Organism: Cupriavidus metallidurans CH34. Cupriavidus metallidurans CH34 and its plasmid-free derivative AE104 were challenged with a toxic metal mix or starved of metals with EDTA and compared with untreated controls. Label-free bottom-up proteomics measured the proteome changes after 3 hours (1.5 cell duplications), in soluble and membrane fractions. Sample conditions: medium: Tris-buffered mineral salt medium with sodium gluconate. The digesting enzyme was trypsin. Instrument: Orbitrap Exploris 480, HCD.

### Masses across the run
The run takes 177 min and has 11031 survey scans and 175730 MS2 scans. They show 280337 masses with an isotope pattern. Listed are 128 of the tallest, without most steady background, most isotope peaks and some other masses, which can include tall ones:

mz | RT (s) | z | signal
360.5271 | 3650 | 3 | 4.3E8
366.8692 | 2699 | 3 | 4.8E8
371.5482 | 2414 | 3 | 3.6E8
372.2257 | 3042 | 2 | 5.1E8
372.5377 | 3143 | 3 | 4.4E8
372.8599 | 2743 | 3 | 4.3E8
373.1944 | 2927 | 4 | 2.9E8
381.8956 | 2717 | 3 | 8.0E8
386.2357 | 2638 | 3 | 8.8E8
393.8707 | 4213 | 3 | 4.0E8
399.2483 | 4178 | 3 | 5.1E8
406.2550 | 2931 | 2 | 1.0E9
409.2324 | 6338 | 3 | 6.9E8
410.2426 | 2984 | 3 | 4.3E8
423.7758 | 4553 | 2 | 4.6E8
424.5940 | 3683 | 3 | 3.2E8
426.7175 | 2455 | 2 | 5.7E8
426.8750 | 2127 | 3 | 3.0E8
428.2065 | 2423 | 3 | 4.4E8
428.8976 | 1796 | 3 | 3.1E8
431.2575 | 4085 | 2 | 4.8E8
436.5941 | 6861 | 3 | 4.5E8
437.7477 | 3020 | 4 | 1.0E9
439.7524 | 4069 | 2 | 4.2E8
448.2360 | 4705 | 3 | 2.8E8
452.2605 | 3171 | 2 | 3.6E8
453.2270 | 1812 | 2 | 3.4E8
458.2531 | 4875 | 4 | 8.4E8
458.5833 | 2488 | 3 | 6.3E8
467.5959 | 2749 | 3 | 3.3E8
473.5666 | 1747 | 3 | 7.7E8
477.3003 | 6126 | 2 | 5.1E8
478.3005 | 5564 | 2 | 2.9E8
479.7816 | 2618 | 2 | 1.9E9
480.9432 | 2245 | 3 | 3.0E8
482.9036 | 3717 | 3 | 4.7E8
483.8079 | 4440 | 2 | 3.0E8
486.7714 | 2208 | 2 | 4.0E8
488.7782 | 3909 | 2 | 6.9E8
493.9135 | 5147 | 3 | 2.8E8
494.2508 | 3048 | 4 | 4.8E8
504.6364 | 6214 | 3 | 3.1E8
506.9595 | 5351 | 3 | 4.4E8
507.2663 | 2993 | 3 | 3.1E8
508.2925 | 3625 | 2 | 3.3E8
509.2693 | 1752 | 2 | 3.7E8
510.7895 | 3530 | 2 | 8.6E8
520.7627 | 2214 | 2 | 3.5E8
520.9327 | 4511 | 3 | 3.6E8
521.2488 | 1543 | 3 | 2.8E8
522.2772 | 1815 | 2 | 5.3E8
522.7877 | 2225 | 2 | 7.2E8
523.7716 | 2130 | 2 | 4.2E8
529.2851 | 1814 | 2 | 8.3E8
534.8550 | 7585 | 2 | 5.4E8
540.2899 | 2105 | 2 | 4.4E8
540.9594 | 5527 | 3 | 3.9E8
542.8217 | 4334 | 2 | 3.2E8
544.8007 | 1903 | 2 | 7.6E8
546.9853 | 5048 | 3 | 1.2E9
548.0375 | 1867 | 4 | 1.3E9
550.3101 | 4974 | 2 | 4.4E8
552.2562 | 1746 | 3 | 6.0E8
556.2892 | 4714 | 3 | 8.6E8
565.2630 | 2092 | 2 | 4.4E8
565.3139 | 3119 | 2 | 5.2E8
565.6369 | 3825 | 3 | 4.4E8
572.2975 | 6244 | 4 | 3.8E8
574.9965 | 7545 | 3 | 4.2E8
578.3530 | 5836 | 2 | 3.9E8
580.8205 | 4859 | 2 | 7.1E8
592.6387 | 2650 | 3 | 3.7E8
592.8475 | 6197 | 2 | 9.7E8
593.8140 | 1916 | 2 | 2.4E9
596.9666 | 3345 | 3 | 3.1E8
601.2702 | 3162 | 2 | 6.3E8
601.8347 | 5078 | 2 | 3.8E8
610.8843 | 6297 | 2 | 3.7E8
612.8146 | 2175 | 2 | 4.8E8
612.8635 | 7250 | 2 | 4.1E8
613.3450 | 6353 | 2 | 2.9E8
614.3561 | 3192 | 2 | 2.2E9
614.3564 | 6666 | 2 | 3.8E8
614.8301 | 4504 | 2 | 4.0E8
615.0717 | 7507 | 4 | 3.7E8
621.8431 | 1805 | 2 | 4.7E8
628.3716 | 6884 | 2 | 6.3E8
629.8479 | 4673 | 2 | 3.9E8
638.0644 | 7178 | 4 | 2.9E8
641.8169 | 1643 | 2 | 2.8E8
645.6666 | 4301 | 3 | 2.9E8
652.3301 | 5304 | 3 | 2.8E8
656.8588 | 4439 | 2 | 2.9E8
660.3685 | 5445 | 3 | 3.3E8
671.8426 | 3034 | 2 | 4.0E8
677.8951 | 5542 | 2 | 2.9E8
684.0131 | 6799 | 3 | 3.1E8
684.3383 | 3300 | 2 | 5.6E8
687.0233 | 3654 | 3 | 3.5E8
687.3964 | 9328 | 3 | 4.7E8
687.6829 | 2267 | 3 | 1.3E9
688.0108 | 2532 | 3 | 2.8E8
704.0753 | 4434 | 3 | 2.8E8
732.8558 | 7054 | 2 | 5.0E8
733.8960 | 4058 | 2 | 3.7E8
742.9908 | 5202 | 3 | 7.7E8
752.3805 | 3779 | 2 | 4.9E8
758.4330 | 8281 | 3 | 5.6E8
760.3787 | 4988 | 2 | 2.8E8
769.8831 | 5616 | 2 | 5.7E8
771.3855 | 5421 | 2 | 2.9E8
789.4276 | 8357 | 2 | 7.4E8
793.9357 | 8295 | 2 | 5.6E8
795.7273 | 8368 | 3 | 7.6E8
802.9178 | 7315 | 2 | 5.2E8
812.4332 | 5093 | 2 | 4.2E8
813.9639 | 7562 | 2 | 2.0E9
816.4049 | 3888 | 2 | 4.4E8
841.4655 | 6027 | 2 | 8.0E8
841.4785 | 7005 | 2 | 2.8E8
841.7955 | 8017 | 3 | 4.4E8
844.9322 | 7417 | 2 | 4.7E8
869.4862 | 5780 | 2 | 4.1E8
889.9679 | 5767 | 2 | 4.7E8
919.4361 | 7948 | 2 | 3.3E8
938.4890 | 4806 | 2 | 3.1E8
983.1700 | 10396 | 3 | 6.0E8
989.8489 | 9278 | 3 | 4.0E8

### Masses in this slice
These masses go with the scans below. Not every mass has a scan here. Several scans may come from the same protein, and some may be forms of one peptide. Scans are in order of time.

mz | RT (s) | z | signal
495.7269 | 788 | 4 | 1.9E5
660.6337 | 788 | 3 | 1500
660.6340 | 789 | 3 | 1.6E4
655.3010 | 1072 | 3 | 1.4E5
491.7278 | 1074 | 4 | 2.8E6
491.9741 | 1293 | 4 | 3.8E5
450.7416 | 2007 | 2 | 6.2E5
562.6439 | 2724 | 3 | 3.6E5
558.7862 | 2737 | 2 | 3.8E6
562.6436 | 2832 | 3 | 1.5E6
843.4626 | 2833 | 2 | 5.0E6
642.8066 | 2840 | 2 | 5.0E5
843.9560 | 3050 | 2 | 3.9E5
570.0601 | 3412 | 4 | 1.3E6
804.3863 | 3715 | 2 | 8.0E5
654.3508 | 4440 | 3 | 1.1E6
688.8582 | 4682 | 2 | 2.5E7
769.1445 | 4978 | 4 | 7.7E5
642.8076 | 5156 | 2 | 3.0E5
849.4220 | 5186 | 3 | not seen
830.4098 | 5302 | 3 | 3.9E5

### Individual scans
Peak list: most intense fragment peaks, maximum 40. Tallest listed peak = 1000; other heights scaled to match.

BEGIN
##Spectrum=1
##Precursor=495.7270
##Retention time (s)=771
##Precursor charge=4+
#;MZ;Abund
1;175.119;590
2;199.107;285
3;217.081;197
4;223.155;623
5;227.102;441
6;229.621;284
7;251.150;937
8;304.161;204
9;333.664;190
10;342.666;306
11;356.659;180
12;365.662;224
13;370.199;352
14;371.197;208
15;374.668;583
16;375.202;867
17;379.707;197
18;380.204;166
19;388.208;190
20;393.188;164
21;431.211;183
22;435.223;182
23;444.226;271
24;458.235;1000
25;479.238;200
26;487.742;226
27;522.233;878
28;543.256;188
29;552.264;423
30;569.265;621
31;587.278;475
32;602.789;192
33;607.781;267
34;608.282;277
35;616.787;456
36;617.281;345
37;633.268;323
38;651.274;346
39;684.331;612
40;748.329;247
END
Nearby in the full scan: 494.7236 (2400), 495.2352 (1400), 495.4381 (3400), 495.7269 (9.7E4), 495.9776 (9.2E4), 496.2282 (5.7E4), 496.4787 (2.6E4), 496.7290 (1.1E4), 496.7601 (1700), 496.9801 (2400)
Rank 1: HLHNKQESEEPEM(ox)AER
Chance of being right: 99%
Alternatives: none in contention
From: C-terminal processing peptidase (ctpA, Q1LRU0)
Peak annotations:
| m/z | ion |
|---|---|
| 458.235 | y4-CH4SO |
| 251.150 | b2 |
| 522.233 | y4 |
| 375.202 | y3 |
| 223.155 | a2 |
| 684.331 | y6-CH4SO |
| 175.119 | y1 |
| 374.668 | y6²⁺ |
| 587.278 | y5-CH4SO |
| 616.787 | b10²⁺ |
| 227.102 | internal EP |
| 552.264 | b9²⁺ |
| 370.199 | b3-H2O |
| 651.274 | y5 |
| 633.268 | y5-H2O |
| 342.666 | y6-CH4SO²⁺ |
| 199.107 | internal EP-CO |
| 608.282 | b10-H2O²⁺ iso1 |
| 444.226 | b7²⁺ |
| 607.781 | b10-H2O²⁺ |
| 748.329 | y6 |
| 487.742 | b8²⁺ |
| 365.662 | y6-H2O²⁺ |
| 371.197 | b6-NH3²⁺ |
| 304.161 | y2 |
| 379.707 | b6²⁺ |
| 217.081 | internal ES |
| 388.208 | b3 |
| 543.256 | b9-H2O²⁺ |
| 435.223 | b7-H2O²⁺ |
| 380.204 | internal HNK |

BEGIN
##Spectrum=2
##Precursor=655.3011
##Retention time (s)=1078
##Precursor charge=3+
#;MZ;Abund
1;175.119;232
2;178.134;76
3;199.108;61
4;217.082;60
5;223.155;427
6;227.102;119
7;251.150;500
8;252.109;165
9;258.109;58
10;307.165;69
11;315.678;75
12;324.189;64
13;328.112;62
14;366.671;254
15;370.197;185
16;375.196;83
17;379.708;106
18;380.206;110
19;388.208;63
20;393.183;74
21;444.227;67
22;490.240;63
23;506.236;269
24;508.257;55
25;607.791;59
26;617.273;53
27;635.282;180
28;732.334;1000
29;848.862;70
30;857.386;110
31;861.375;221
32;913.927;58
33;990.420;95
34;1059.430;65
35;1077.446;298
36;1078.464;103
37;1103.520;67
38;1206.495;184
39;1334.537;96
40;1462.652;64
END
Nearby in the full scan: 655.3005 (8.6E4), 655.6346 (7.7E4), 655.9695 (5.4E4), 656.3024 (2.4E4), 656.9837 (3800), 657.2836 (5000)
Against scan 1, this peptide measures about 16.00 Da lighter. Recurring here: that scan's b2, b3, b6²⁺, b7²⁺, y1 and y3. Moved by the same mass, divided by the ion's charge: that scan's y4 to 506.236, y5 to 635.282, y6 to 732.334, y6²⁺ to 366.671.
Rank 1: HLHNKQESEEPEMAER
Chance of being right: 99%
Alternatives: none in contention
From: C-terminal processing peptidase (ctpA, Q1LRU0)
Peak annotations:
| m/z | ion |
|---|---|
| 732.334 | y6 |
| 251.150 | b2 |
| 223.155 | a2 |
| 1077.446 | y9 |
| 506.236 | y4 |
| 366.671 | y6²⁺ |
| 175.119 | y1 |
| 861.375 | y7 |
| 370.197 | b3-H2O |
| 1206.495 | y10 |
| 635.282 | y5 |
| 252.109 | internal HN |
| 227.102 | internal EP |
| 380.206 | internal HNK |
| 857.386 | y14²⁺ |
| 379.708 | b6²⁺ |
| 1334.537 | y11 |
| 990.420 | y8 |
| 375.196 | y3 |
| 315.678 | b5²⁺ |
| 848.862 | y14-NH3²⁺ |
| 307.165 | b5-NH3²⁺ |
| 1103.520 | b9 |
| 444.227 | b7²⁺ |
| 1059.430 | y9-H2O |
| 1462.652 | y12 |
| 388.208 | b3 |
| 199.108 | internal EP-CO |
| 217.082 | internal ES |
| 258.109 | internal QE |
| 913.927 | y15²⁺ |
| 617.273 | y5-H2O |

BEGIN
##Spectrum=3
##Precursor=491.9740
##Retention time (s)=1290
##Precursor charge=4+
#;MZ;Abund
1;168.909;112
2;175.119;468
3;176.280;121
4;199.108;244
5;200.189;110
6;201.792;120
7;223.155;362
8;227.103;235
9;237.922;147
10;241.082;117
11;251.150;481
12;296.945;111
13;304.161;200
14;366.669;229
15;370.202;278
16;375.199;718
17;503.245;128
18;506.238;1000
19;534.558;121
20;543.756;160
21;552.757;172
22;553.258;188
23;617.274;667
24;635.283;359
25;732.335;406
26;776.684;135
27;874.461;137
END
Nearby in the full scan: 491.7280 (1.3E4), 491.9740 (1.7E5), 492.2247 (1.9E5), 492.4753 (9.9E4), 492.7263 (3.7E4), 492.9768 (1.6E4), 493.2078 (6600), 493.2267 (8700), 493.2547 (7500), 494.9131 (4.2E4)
Against scan 2, the neutral mass is about 0.99 Da heavier. Recurring here: scan 2's b2, y1, y3, y4, y5, y6 and y6²⁺.
Rank 1: HLHN(deam)KQESEEPEMAER
Chance of being right: 80%
Alternatives: HLHNKQ(deam)ESEEPEMAER (10%)
The doubt is over which residue is modified.
From: C-terminal processing peptidase (ctpA, Q1LRU0)
Peak annotations (best match):
| m/z | ion |
|---|---|
| 506.238 | y4 |
| 375.199 | y3 |
| 617.274 | b10²⁺ |
| 251.150 | b2 |
| 175.119 | y1 |
| 732.335 | y6 |
| 223.155 | a2 |
| 635.283 | y5 |
| 370.202 | b3-H2O |
| 199.108 | internal EP-CO |
| 227.103 | internal EP |
| 366.669 | y6²⁺ |
| 304.161 | y2 |
| 553.258 | b9²⁺ iso1 |
| 552.757 | b9²⁺ |
| 543.756 | b9-H2O²⁺ |

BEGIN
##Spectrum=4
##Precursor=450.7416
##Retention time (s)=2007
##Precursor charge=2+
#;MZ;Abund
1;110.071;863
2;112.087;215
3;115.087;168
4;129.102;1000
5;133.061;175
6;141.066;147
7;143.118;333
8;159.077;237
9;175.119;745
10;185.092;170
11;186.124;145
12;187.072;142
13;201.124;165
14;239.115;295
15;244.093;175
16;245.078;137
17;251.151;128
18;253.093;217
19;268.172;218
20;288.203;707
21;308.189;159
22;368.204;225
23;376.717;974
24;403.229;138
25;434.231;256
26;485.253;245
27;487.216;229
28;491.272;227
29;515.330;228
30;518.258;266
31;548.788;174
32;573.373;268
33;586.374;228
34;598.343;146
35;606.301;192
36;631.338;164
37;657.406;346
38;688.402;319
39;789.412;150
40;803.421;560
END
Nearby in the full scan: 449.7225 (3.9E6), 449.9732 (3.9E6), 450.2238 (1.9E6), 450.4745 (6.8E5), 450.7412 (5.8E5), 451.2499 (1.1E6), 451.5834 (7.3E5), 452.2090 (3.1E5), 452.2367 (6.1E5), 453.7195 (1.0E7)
Rank 1: PDDALITR
Chance of being right: 98%
Alternatives: none in contention
From: C-terminal processing peptidase (ctpA, Q1LRU0)
Peak annotations:
| m/z | ion |
|---|---|
| 175.119 | y1 |
| 803.421 | y7 |
| 688.402 | y6 |
| 573.373 | y5 |
| 112.087 | immonium R-NH3 |
| 185.092 | a2 |

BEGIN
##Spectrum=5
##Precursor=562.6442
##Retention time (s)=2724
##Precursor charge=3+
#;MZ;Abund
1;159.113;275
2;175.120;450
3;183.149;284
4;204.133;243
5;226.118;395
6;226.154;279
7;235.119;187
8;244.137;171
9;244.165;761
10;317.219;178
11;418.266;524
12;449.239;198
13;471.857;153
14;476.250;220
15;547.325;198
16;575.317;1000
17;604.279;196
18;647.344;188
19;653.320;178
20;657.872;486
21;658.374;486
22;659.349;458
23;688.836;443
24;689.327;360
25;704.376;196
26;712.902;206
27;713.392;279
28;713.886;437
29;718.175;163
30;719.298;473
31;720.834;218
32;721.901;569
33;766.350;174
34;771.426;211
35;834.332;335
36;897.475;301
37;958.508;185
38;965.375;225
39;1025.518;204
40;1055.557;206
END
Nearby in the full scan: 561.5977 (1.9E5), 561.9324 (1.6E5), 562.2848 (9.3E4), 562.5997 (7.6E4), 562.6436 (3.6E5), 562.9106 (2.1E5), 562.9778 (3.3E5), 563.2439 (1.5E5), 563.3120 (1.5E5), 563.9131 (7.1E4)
Rank 1: GSVQTVRPLTNDTGIK
Chance of being right: 90%
Alternatives: none in contention
From: C-terminal processing peptidase (ctpA, Q1LRU0)
Peak annotations:
| m/z | ion |
|---|---|
| 721.901 | y13²⁺ |
| 418.266 | y4 |
| 658.374 | y12²⁺ iso1 |
| 657.872 | y12²⁺ |
| 226.118 | b3-H2O |
| 713.392 | y13-NH3²⁺ |
| 159.113 | y3²⁺ |
| 712.902 | y13-H2O²⁺ |
| 317.219 | y3 |

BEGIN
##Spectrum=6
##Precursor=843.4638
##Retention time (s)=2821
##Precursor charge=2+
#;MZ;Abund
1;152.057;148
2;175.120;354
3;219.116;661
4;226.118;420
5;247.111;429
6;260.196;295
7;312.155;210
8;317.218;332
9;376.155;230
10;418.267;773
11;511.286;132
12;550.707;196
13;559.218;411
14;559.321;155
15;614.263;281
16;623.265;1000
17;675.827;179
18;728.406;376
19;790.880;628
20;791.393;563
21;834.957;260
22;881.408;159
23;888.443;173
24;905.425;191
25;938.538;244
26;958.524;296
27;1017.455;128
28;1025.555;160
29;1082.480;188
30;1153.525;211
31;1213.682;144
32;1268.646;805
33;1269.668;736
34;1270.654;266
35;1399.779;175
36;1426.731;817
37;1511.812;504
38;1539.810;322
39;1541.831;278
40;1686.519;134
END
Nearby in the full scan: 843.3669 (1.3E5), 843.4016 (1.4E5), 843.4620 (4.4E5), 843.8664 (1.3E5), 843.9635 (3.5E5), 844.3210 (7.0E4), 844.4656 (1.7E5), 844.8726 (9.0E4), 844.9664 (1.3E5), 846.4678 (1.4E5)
Rank 1: GSVQTVRPLTNDTGIK
Chance of being right: 90%
Alternatives: none in contention
From: C-terminal processing peptidase (ctpA, Q1LRU0)
Peak annotations:
| m/z | ion |
|---|---|
| 1426.731 | b14 |
| 1268.646 | b12 |
| 418.267 | y4 |
| 1511.812 | a15 |
| 226.118 | b3-H2O |
| 728.406 | b7 |
| 317.218 | y3 |
| 1539.810 | b15 |
| 958.524 | y9 |
| 260.196 | y2 |
| 834.957 | precursor-NH3²⁺ |
| 938.538 | b9 |
| 1213.682 | y11 |
| 511.286 | b10-H2O²⁺ |

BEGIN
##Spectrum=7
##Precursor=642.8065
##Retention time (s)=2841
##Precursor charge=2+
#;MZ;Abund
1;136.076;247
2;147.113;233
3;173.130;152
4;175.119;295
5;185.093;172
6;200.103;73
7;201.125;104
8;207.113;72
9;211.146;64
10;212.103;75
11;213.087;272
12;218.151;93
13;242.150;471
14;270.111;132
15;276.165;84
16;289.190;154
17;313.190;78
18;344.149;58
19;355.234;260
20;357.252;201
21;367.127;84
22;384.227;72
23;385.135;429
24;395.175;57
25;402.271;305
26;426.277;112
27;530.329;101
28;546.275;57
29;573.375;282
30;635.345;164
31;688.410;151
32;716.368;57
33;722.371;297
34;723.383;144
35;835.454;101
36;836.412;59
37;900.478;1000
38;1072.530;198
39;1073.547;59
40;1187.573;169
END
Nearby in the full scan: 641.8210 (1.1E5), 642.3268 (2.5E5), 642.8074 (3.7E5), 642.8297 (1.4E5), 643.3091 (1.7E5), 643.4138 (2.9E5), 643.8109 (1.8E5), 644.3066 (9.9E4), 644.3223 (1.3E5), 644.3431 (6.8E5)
Compared with scan 4, the neutral mass is about 384.13 Da heavier. Shared peaks include that scan's y1, y5 and y6. Moved by the same mass: scan 4's y7 to 1187.573 (y11 here).
Rank 1: PDGDPDDALITR
Chance of being right: 99%
Alternatives: none in contention
From: C-terminal processing peptidase (ctpA, Q1LRU0)
Peak annotations:
| m/z | ion |
|---|---|
| 900.478 | y8 |
| 385.135 | b4 |
| 175.119 | y1 |
| 573.375 | y5 |
| 213.087 | b2 |
| 1072.530 | y10 |
| 185.093 | a2 |
| 1187.573 | y11 |
| 688.410 | y6 |
| 270.111 | b3 |
| 276.165 | y2 |
| 367.127 | b4-H2O |

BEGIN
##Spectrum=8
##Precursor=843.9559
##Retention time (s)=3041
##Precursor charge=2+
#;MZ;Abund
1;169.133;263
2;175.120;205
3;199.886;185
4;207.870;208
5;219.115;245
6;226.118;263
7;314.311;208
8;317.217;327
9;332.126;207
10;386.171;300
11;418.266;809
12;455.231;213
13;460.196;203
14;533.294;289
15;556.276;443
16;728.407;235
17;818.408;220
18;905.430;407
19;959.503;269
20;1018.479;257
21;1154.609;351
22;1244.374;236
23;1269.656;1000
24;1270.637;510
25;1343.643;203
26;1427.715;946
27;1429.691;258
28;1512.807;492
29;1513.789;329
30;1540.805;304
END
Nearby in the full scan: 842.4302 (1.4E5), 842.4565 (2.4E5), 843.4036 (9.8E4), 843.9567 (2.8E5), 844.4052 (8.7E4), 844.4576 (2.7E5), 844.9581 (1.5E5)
Compared with scan 6, this peptide measures about 0.98 Da heavier. The peaks in common include scan 6's b7, y3 and y4. Shifted by that mass: scan 6's b12 to 1269.656, b14 to 1427.715, b15 to 1540.805, y9 to 959.503.
Rank 1: GSVQTVRPLTN(deam)DTGIK
Chance of being right: 90%
Alternatives: none in contention
From: C-terminal processing peptidase (ctpA, Q1LRU0)
Peak annotations:
| m/z | ion |
|---|---|
| 1269.656 | b12 |
| 1427.715 | b14 |
| 418.266 | y4 |
| 1512.807 | a15 |
| 1154.609 | b11 |
| 317.217 | y3 |
| 1540.805 | b15 |
| 533.294 | y5 |
| 959.503 | y9 |
| 226.118 | b3-H2O |
| 728.407 | b7 |
| 455.231 | b5-H2O |

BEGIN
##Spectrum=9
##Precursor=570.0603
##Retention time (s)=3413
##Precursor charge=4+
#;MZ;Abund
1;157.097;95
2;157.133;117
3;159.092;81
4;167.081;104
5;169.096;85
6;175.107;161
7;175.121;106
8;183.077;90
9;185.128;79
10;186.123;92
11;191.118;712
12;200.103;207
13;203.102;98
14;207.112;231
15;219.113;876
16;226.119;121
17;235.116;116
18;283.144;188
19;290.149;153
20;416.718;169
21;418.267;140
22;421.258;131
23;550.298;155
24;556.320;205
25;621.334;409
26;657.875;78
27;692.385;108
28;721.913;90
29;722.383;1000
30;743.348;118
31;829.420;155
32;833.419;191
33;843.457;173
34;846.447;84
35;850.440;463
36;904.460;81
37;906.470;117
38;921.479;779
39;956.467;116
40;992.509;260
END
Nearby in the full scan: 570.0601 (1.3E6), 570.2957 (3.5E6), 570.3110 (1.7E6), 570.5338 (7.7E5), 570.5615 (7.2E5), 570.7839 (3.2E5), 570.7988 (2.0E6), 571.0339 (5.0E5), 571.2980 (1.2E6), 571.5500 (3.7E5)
Rank 1: TTFGK(cam)GSVQTVRPLTNDTGIK
Chance of being right: 35%
Alternatives: another sequence or form (65%)
From: C-terminal processing peptidase (ctpA, Q1LRU0), if the peptide is right
Peak annotations:
| m/z | ion |
|---|---|
| 921.479 | b17-H2O²⁺ |
| 843.457 | y16²⁺ |
| 175.107 | a2 |
| 418.267 | y4 |
| 692.385 | y19³⁺ |
| 203.102 | b2 |
| 721.913 | y13²⁺ |
| 657.875 | y12²⁺ |

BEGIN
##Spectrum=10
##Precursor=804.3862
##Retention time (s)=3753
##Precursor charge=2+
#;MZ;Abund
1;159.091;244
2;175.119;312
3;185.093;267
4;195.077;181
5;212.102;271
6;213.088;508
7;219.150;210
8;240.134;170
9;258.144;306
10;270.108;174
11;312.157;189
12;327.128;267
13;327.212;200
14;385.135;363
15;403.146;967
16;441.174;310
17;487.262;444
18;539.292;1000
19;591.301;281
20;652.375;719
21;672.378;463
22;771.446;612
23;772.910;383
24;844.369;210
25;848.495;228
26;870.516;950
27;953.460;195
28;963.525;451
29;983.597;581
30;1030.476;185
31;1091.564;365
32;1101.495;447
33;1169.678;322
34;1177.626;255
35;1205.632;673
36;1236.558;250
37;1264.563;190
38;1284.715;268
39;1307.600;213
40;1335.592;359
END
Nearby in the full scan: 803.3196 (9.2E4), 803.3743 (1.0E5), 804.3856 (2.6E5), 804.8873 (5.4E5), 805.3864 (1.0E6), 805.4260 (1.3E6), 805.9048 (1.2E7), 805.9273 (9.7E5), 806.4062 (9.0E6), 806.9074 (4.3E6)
Rank 1: GIRPDIPVDQNPDGD
Chance of being right: 99%
Alternatives: none in contention
From: C-terminal processing peptidase (ctpA, Q1LRU0)
Peak annotations:
| m/z | ion |
|---|---|
| 539.292 | b5 |
| 403.146 | y4 |
| 652.375 | b6 |
| 1205.632 | b11 |
| 963.525 | b9 |
| 1091.564 | b10 |
| 385.135 | y4-H2O |
| 327.128 | internal NPD |
| 1177.626 | a11 |
| 848.495 | b8 |
| 327.212 | b3 |
| 312.157 | internal PVD |
| 270.108 | internal PDG |

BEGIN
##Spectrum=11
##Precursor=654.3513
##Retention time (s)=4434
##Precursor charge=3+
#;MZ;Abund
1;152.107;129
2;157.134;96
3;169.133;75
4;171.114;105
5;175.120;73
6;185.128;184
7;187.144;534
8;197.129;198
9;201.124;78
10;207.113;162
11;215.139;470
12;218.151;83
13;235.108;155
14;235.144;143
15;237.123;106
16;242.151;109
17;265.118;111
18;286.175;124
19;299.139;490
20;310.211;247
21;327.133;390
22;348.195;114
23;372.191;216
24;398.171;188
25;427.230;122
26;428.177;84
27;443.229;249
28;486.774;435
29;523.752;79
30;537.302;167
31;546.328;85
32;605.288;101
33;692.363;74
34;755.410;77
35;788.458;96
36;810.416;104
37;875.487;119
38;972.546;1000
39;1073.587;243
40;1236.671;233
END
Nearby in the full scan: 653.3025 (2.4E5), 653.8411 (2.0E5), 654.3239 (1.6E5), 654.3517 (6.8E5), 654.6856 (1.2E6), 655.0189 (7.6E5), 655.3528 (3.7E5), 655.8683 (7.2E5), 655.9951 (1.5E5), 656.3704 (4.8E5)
Rank 1: LTIAYYYTPSGK(cam)SIQAK
Chance of being right: 70%
Alternatives: another sequence or form (30%)
From: C-terminal processing peptidase (ctpA, Q1LRU0), if the peptide is right
Peak annotations:
| m/z | ion |
|---|---|
| 972.546 | y9 |
| 187.144 | a2 |
| 299.139 | internal YY-CO |
| 215.139 | b2 |
| 486.774 | y9²⁺ |
| 327.133 | internal YY |
| 310.211 | b3-H2O |
| 1073.587 | y10 |
| 1236.671 | y11 |
| 197.129 | b2-H2O |
| 398.171 | internal AYY |
| 185.128 | internal IA |
| 537.302 | y10²⁺ |
| 207.113 | internal AY-CO |
| 235.108 | internal AY |
| 286.175 | internal TIA |
| 427.230 | internal PSGK(cam) |
| 875.487 | y8 |
| 265.118 | internal YT |
| 242.151 | internal IQ |
| 237.123 | internal YT-CO |
| 788.458 | y7 |
| 157.134 | internal IA-CO |
| 546.328 | y5 |
| 218.151 | y2 |
| 201.124 | y2-NH3 |

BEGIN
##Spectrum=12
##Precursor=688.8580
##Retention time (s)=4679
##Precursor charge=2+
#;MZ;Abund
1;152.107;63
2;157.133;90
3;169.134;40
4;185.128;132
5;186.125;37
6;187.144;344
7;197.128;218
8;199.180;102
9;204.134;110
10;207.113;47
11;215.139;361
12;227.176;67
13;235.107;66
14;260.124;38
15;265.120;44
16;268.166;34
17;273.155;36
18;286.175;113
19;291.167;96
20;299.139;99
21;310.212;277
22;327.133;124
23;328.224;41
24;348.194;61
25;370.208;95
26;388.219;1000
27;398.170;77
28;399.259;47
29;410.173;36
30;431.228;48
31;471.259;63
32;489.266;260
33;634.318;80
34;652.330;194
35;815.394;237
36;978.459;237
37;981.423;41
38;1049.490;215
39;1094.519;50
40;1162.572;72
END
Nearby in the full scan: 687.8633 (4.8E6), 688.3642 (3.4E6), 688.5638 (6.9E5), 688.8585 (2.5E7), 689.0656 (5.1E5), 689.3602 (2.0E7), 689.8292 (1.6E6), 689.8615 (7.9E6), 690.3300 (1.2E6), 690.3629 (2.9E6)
Rank 1: LTIAYYYTPSGK
Chance of being right: 99%
Alternatives: none in contention
From: C-terminal processing peptidase (ctpA, Q1LRU0)
Peak annotations:
| m/z | ion |
|---|---|
| 388.219 | y4 |
| 215.139 | b2 |
| 187.144 | a2 |
| 310.212 | b3-H2O |
| 489.266 | y5 |
| 978.459 | y8 |
| 815.394 | y7 |
| 197.128 | b2-H2O |
| 1049.490 | y9 |
| 652.330 | y6 |
| 185.128 | internal IA |
| 327.133 | internal YY |
| 286.175 | internal TIA |
| 204.134 | y2 |
| 299.139 | internal YY-CO |
| 291.167 | y3 |
| 370.208 | y4-H2O |
| 157.133 | internal IA-CO |
| 634.318 | y6-H2O |
| 398.170 | internal AYY |
| 1162.572 | y10 |
| 235.107 | internal AY |
| 471.259 | y5-H2O |
| 348.194 | internal IAY |
| 207.113 | internal AY-CO |
| 399.259 | b4 |
| 265.120 | internal YT |
| 328.224 | b3 |
| 186.125 | y2-H2O |
| 273.155 | y3-H2O |
| 268.166 | internal TIA-H2O |

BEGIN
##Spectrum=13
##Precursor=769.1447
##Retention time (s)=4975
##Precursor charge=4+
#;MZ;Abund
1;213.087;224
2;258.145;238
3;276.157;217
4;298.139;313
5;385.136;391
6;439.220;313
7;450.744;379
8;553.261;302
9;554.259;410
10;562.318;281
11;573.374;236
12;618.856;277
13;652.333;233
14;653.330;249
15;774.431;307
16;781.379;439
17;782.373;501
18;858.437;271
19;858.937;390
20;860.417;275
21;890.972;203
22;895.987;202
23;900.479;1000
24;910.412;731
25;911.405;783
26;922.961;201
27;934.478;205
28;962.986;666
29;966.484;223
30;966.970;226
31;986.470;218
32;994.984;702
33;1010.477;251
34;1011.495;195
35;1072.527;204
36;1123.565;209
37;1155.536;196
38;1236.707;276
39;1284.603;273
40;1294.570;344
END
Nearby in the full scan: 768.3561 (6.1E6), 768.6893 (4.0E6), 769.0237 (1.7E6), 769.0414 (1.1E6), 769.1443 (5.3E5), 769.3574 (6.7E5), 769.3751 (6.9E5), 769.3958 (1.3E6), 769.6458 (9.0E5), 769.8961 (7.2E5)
Rank 1: SIQAK(cam)GIRPDIPVDQNPDGDPDDALITR
Chance of being right: 25%
Alternatives: (cam)-SIQAKGIRPDIPVDQNPDGDPDDALITR (5%); another sequence or form (70%)
The doubt is over which residue is modified.
From: C-terminal processing peptidase (ctpA, Q1LRU0), if the peptide is right
Peak annotations (best match):
| m/z | ion |
|---|---|
| 900.479 | y8 |
| 554.259 | internal PVDQN |
| 385.136 | internal PDGD |
| 450.744 | y8²⁺ |
| 774.431 | b14²⁺ |
| 562.318 | b10²⁺ |
| 618.856 | b11²⁺ |
| 1236.707 | b11 |
| 1284.603 | y12 |
| 573.374 | y5 |
| 966.970 | y18-H2O²⁺ |
| 1072.527 | y10 |

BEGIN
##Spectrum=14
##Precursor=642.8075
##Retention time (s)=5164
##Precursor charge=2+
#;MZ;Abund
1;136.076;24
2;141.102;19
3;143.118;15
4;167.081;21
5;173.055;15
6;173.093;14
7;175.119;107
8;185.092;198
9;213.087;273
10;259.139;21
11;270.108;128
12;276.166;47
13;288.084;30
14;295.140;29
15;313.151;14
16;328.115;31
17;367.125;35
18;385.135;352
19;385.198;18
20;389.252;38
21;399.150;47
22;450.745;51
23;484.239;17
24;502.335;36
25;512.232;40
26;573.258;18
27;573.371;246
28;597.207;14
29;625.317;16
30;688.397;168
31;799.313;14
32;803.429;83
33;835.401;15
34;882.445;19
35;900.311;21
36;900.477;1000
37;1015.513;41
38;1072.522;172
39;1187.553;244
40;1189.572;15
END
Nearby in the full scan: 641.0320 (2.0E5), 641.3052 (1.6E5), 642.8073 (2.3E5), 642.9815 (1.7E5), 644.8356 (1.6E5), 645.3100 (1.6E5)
The same precursor as scan 7, but 39 min later. The peaks in common include that scan's b4, y1, y2, y5, y6, y8, y10 and y11.
Rank 1: PDGDPDDALITR
Chance of being right: 99%
Alternatives: none in contention
From: C-terminal processing peptidase (ctpA, Q1LRU0)
Peak annotations:
| m/z | ion |
|---|---|
| 900.477 | y8 |
| 385.135 | b4 |
| 213.087 | b2 |
| 573.371 | y5 |
| 1187.553 | y11 |
| 185.092 | a2 |
| 1072.522 | y10 |
| 688.397 | y6 |
| 270.108 | b3 |
| 175.119 | y1 |
| 803.429 | y7 |
| 450.745 | y8²⁺ |
| 399.150 | internal PDDA |
| 276.166 | y2 |
| 1015.513 | y9 |
| 512.232 | internal PDDAL |
| 389.252 | y3 |
| 502.335 | y4 |
| 367.125 | b4-H2O |
| 328.115 | internal DPD |
| 288.084 | internal DGD |
| 259.139 | y2-NH3 |
| 625.317 | internal PDDALI |
| 173.055 | internal DG |

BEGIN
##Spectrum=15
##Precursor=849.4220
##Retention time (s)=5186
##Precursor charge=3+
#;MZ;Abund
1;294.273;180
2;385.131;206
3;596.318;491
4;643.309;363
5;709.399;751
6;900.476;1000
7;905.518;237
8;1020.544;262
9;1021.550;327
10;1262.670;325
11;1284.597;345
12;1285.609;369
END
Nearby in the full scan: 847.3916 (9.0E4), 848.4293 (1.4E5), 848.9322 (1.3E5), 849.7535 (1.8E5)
Rank 1: (cam)-GIRPDIPVDQNPDGDPDDALITR
Chance of being right: 35%
Alternatives: another sequence or form (65%)
From: C-terminal processing peptidase (ctpA, Q1LRU0), if the peptide is right
Peak annotations:
| m/z | ion |
|---|---|
| 900.476 | y8 |
| 709.399 | b6 |
| 596.318 | b5 |
| 1285.609 | y12 iso1 |
| 1284.597 | y12 |
| 1021.550 | b9 iso1 |
| 1020.544 | b9 |
| 905.518 | b8 |

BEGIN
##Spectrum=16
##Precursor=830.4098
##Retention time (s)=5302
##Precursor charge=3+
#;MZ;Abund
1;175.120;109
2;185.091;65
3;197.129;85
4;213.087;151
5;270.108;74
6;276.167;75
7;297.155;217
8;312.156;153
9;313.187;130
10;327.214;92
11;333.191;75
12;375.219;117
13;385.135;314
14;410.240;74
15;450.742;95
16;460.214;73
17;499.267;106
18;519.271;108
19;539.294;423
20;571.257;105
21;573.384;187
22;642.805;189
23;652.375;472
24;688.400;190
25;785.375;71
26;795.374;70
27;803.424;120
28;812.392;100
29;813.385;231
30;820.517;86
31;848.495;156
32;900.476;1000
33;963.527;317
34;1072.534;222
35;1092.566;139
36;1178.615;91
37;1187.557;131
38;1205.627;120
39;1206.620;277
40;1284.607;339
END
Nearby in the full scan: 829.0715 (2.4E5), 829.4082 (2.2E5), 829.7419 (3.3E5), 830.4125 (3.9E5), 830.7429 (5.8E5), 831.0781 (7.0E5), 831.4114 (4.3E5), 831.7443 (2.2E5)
Against scan 10, the neutral mass is about 881.45 Da heavier. Recurring here: that scan's b3, b5, b6, b8, b9 and b11. Moved by the same mass: that scan's y4 to 1284.607 (y12 here).
Rank 1: GIRPDIPVDQNPDGDPDDALITR
Chance of being right: 99%
Alternatives: none in contention
From: C-terminal processing peptidase (ctpA, Q1LRU0)
Peak annotations:
| m/z | ion |
|---|---|
| 900.476 | y8 |
| 652.375 | b6 |
| 539.294 | b5 |
| 1284.607 | y12 |
| 963.527 | b9 |
| 385.135 | internal PDGD |
| 1072.534 | y10 |
| 688.400 | y6 |
| 642.805 | y12²⁺ |
| 848.495 | b8 |
| 312.156 | internal PVD |
| 213.087 | internal PD |
| 1187.557 | y11 |
| 1205.627 | b11 |
| 803.424 | y7 |
| 375.219 | b7²⁺ |
| 175.120 | y1 |
| 450.742 | y8²⁺ |
| 327.214 | b3 |
| 197.129 | internal PV |
| 276.167 | y2 |
| 270.108 | internal PDG |
| 795.374 | b15²⁺ |
| 185.091 | internal PD-CO |

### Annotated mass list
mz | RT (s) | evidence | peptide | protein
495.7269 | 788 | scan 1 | HLHNKQESEEPEM(ox)AER | ctpA
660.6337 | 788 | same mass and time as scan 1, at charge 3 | HLHNKQESEEPEM(ox)AER | ctpA
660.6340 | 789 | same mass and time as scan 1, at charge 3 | HLHNKQESEEPEM(ox)AER | ctpA
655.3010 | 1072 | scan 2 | HLHNKQESEEPEMAER | ctpA
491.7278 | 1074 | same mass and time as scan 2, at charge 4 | HLHNKQESEEPEMAER | ctpA
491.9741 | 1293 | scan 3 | HLHN(deam)KQESEEPEMAER (site uncertain) | ctpA
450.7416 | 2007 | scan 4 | PDDALITR | ctpA
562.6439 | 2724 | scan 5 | GSVQTVRPLTNDTGIK | ctpA
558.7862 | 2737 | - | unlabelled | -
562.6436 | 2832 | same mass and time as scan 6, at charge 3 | GSVQTVRPLTNDTGIK | ctpA
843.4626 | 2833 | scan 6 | GSVQTVRPLTNDTGIK | ctpA
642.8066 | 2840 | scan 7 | PDGDPDDALITR | ctpA
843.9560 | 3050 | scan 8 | GSVQTVRPLTN(deam)DTGIK | ctpA
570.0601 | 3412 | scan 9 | TTFGK(cam)GSVQTVRPLTNDTGIK (only a guess) | ctpA, if the peptide is right
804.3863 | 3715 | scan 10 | GIRPDIPVDQNPDGD | ctpA
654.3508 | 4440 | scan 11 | LTIAYYYTPSGK(cam)SIQAK (uncertain) | ctpA, if the peptide is right
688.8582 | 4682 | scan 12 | LTIAYYYTPSGK | ctpA
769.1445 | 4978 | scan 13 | SIQAK(cam)GIRPDIPVDQNPDGDPDDALITR (only a guess) | ctpA, if the peptide is right
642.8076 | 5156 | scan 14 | PDGDPDDALITR | ctpA
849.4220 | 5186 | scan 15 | (cam)-GIRPDIPVDQNPDGDPDDALITR (only a guess) | ctpA, if the peptide is right
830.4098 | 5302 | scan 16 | GIRPDIPVDQNPDGDPDDALITR | ctpA

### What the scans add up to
- Scans 1, 2, 3, 4, 5, 6, 7, 8, 10, 12, 14 and 16: 7 peptides of C-terminal processing peptidase (ctpA, Q1LRU0). These scans cover residues 341-368, 374-396 and 403-418 of its 535 residues. Scans 9, 11, 13 and 15 may belong here too.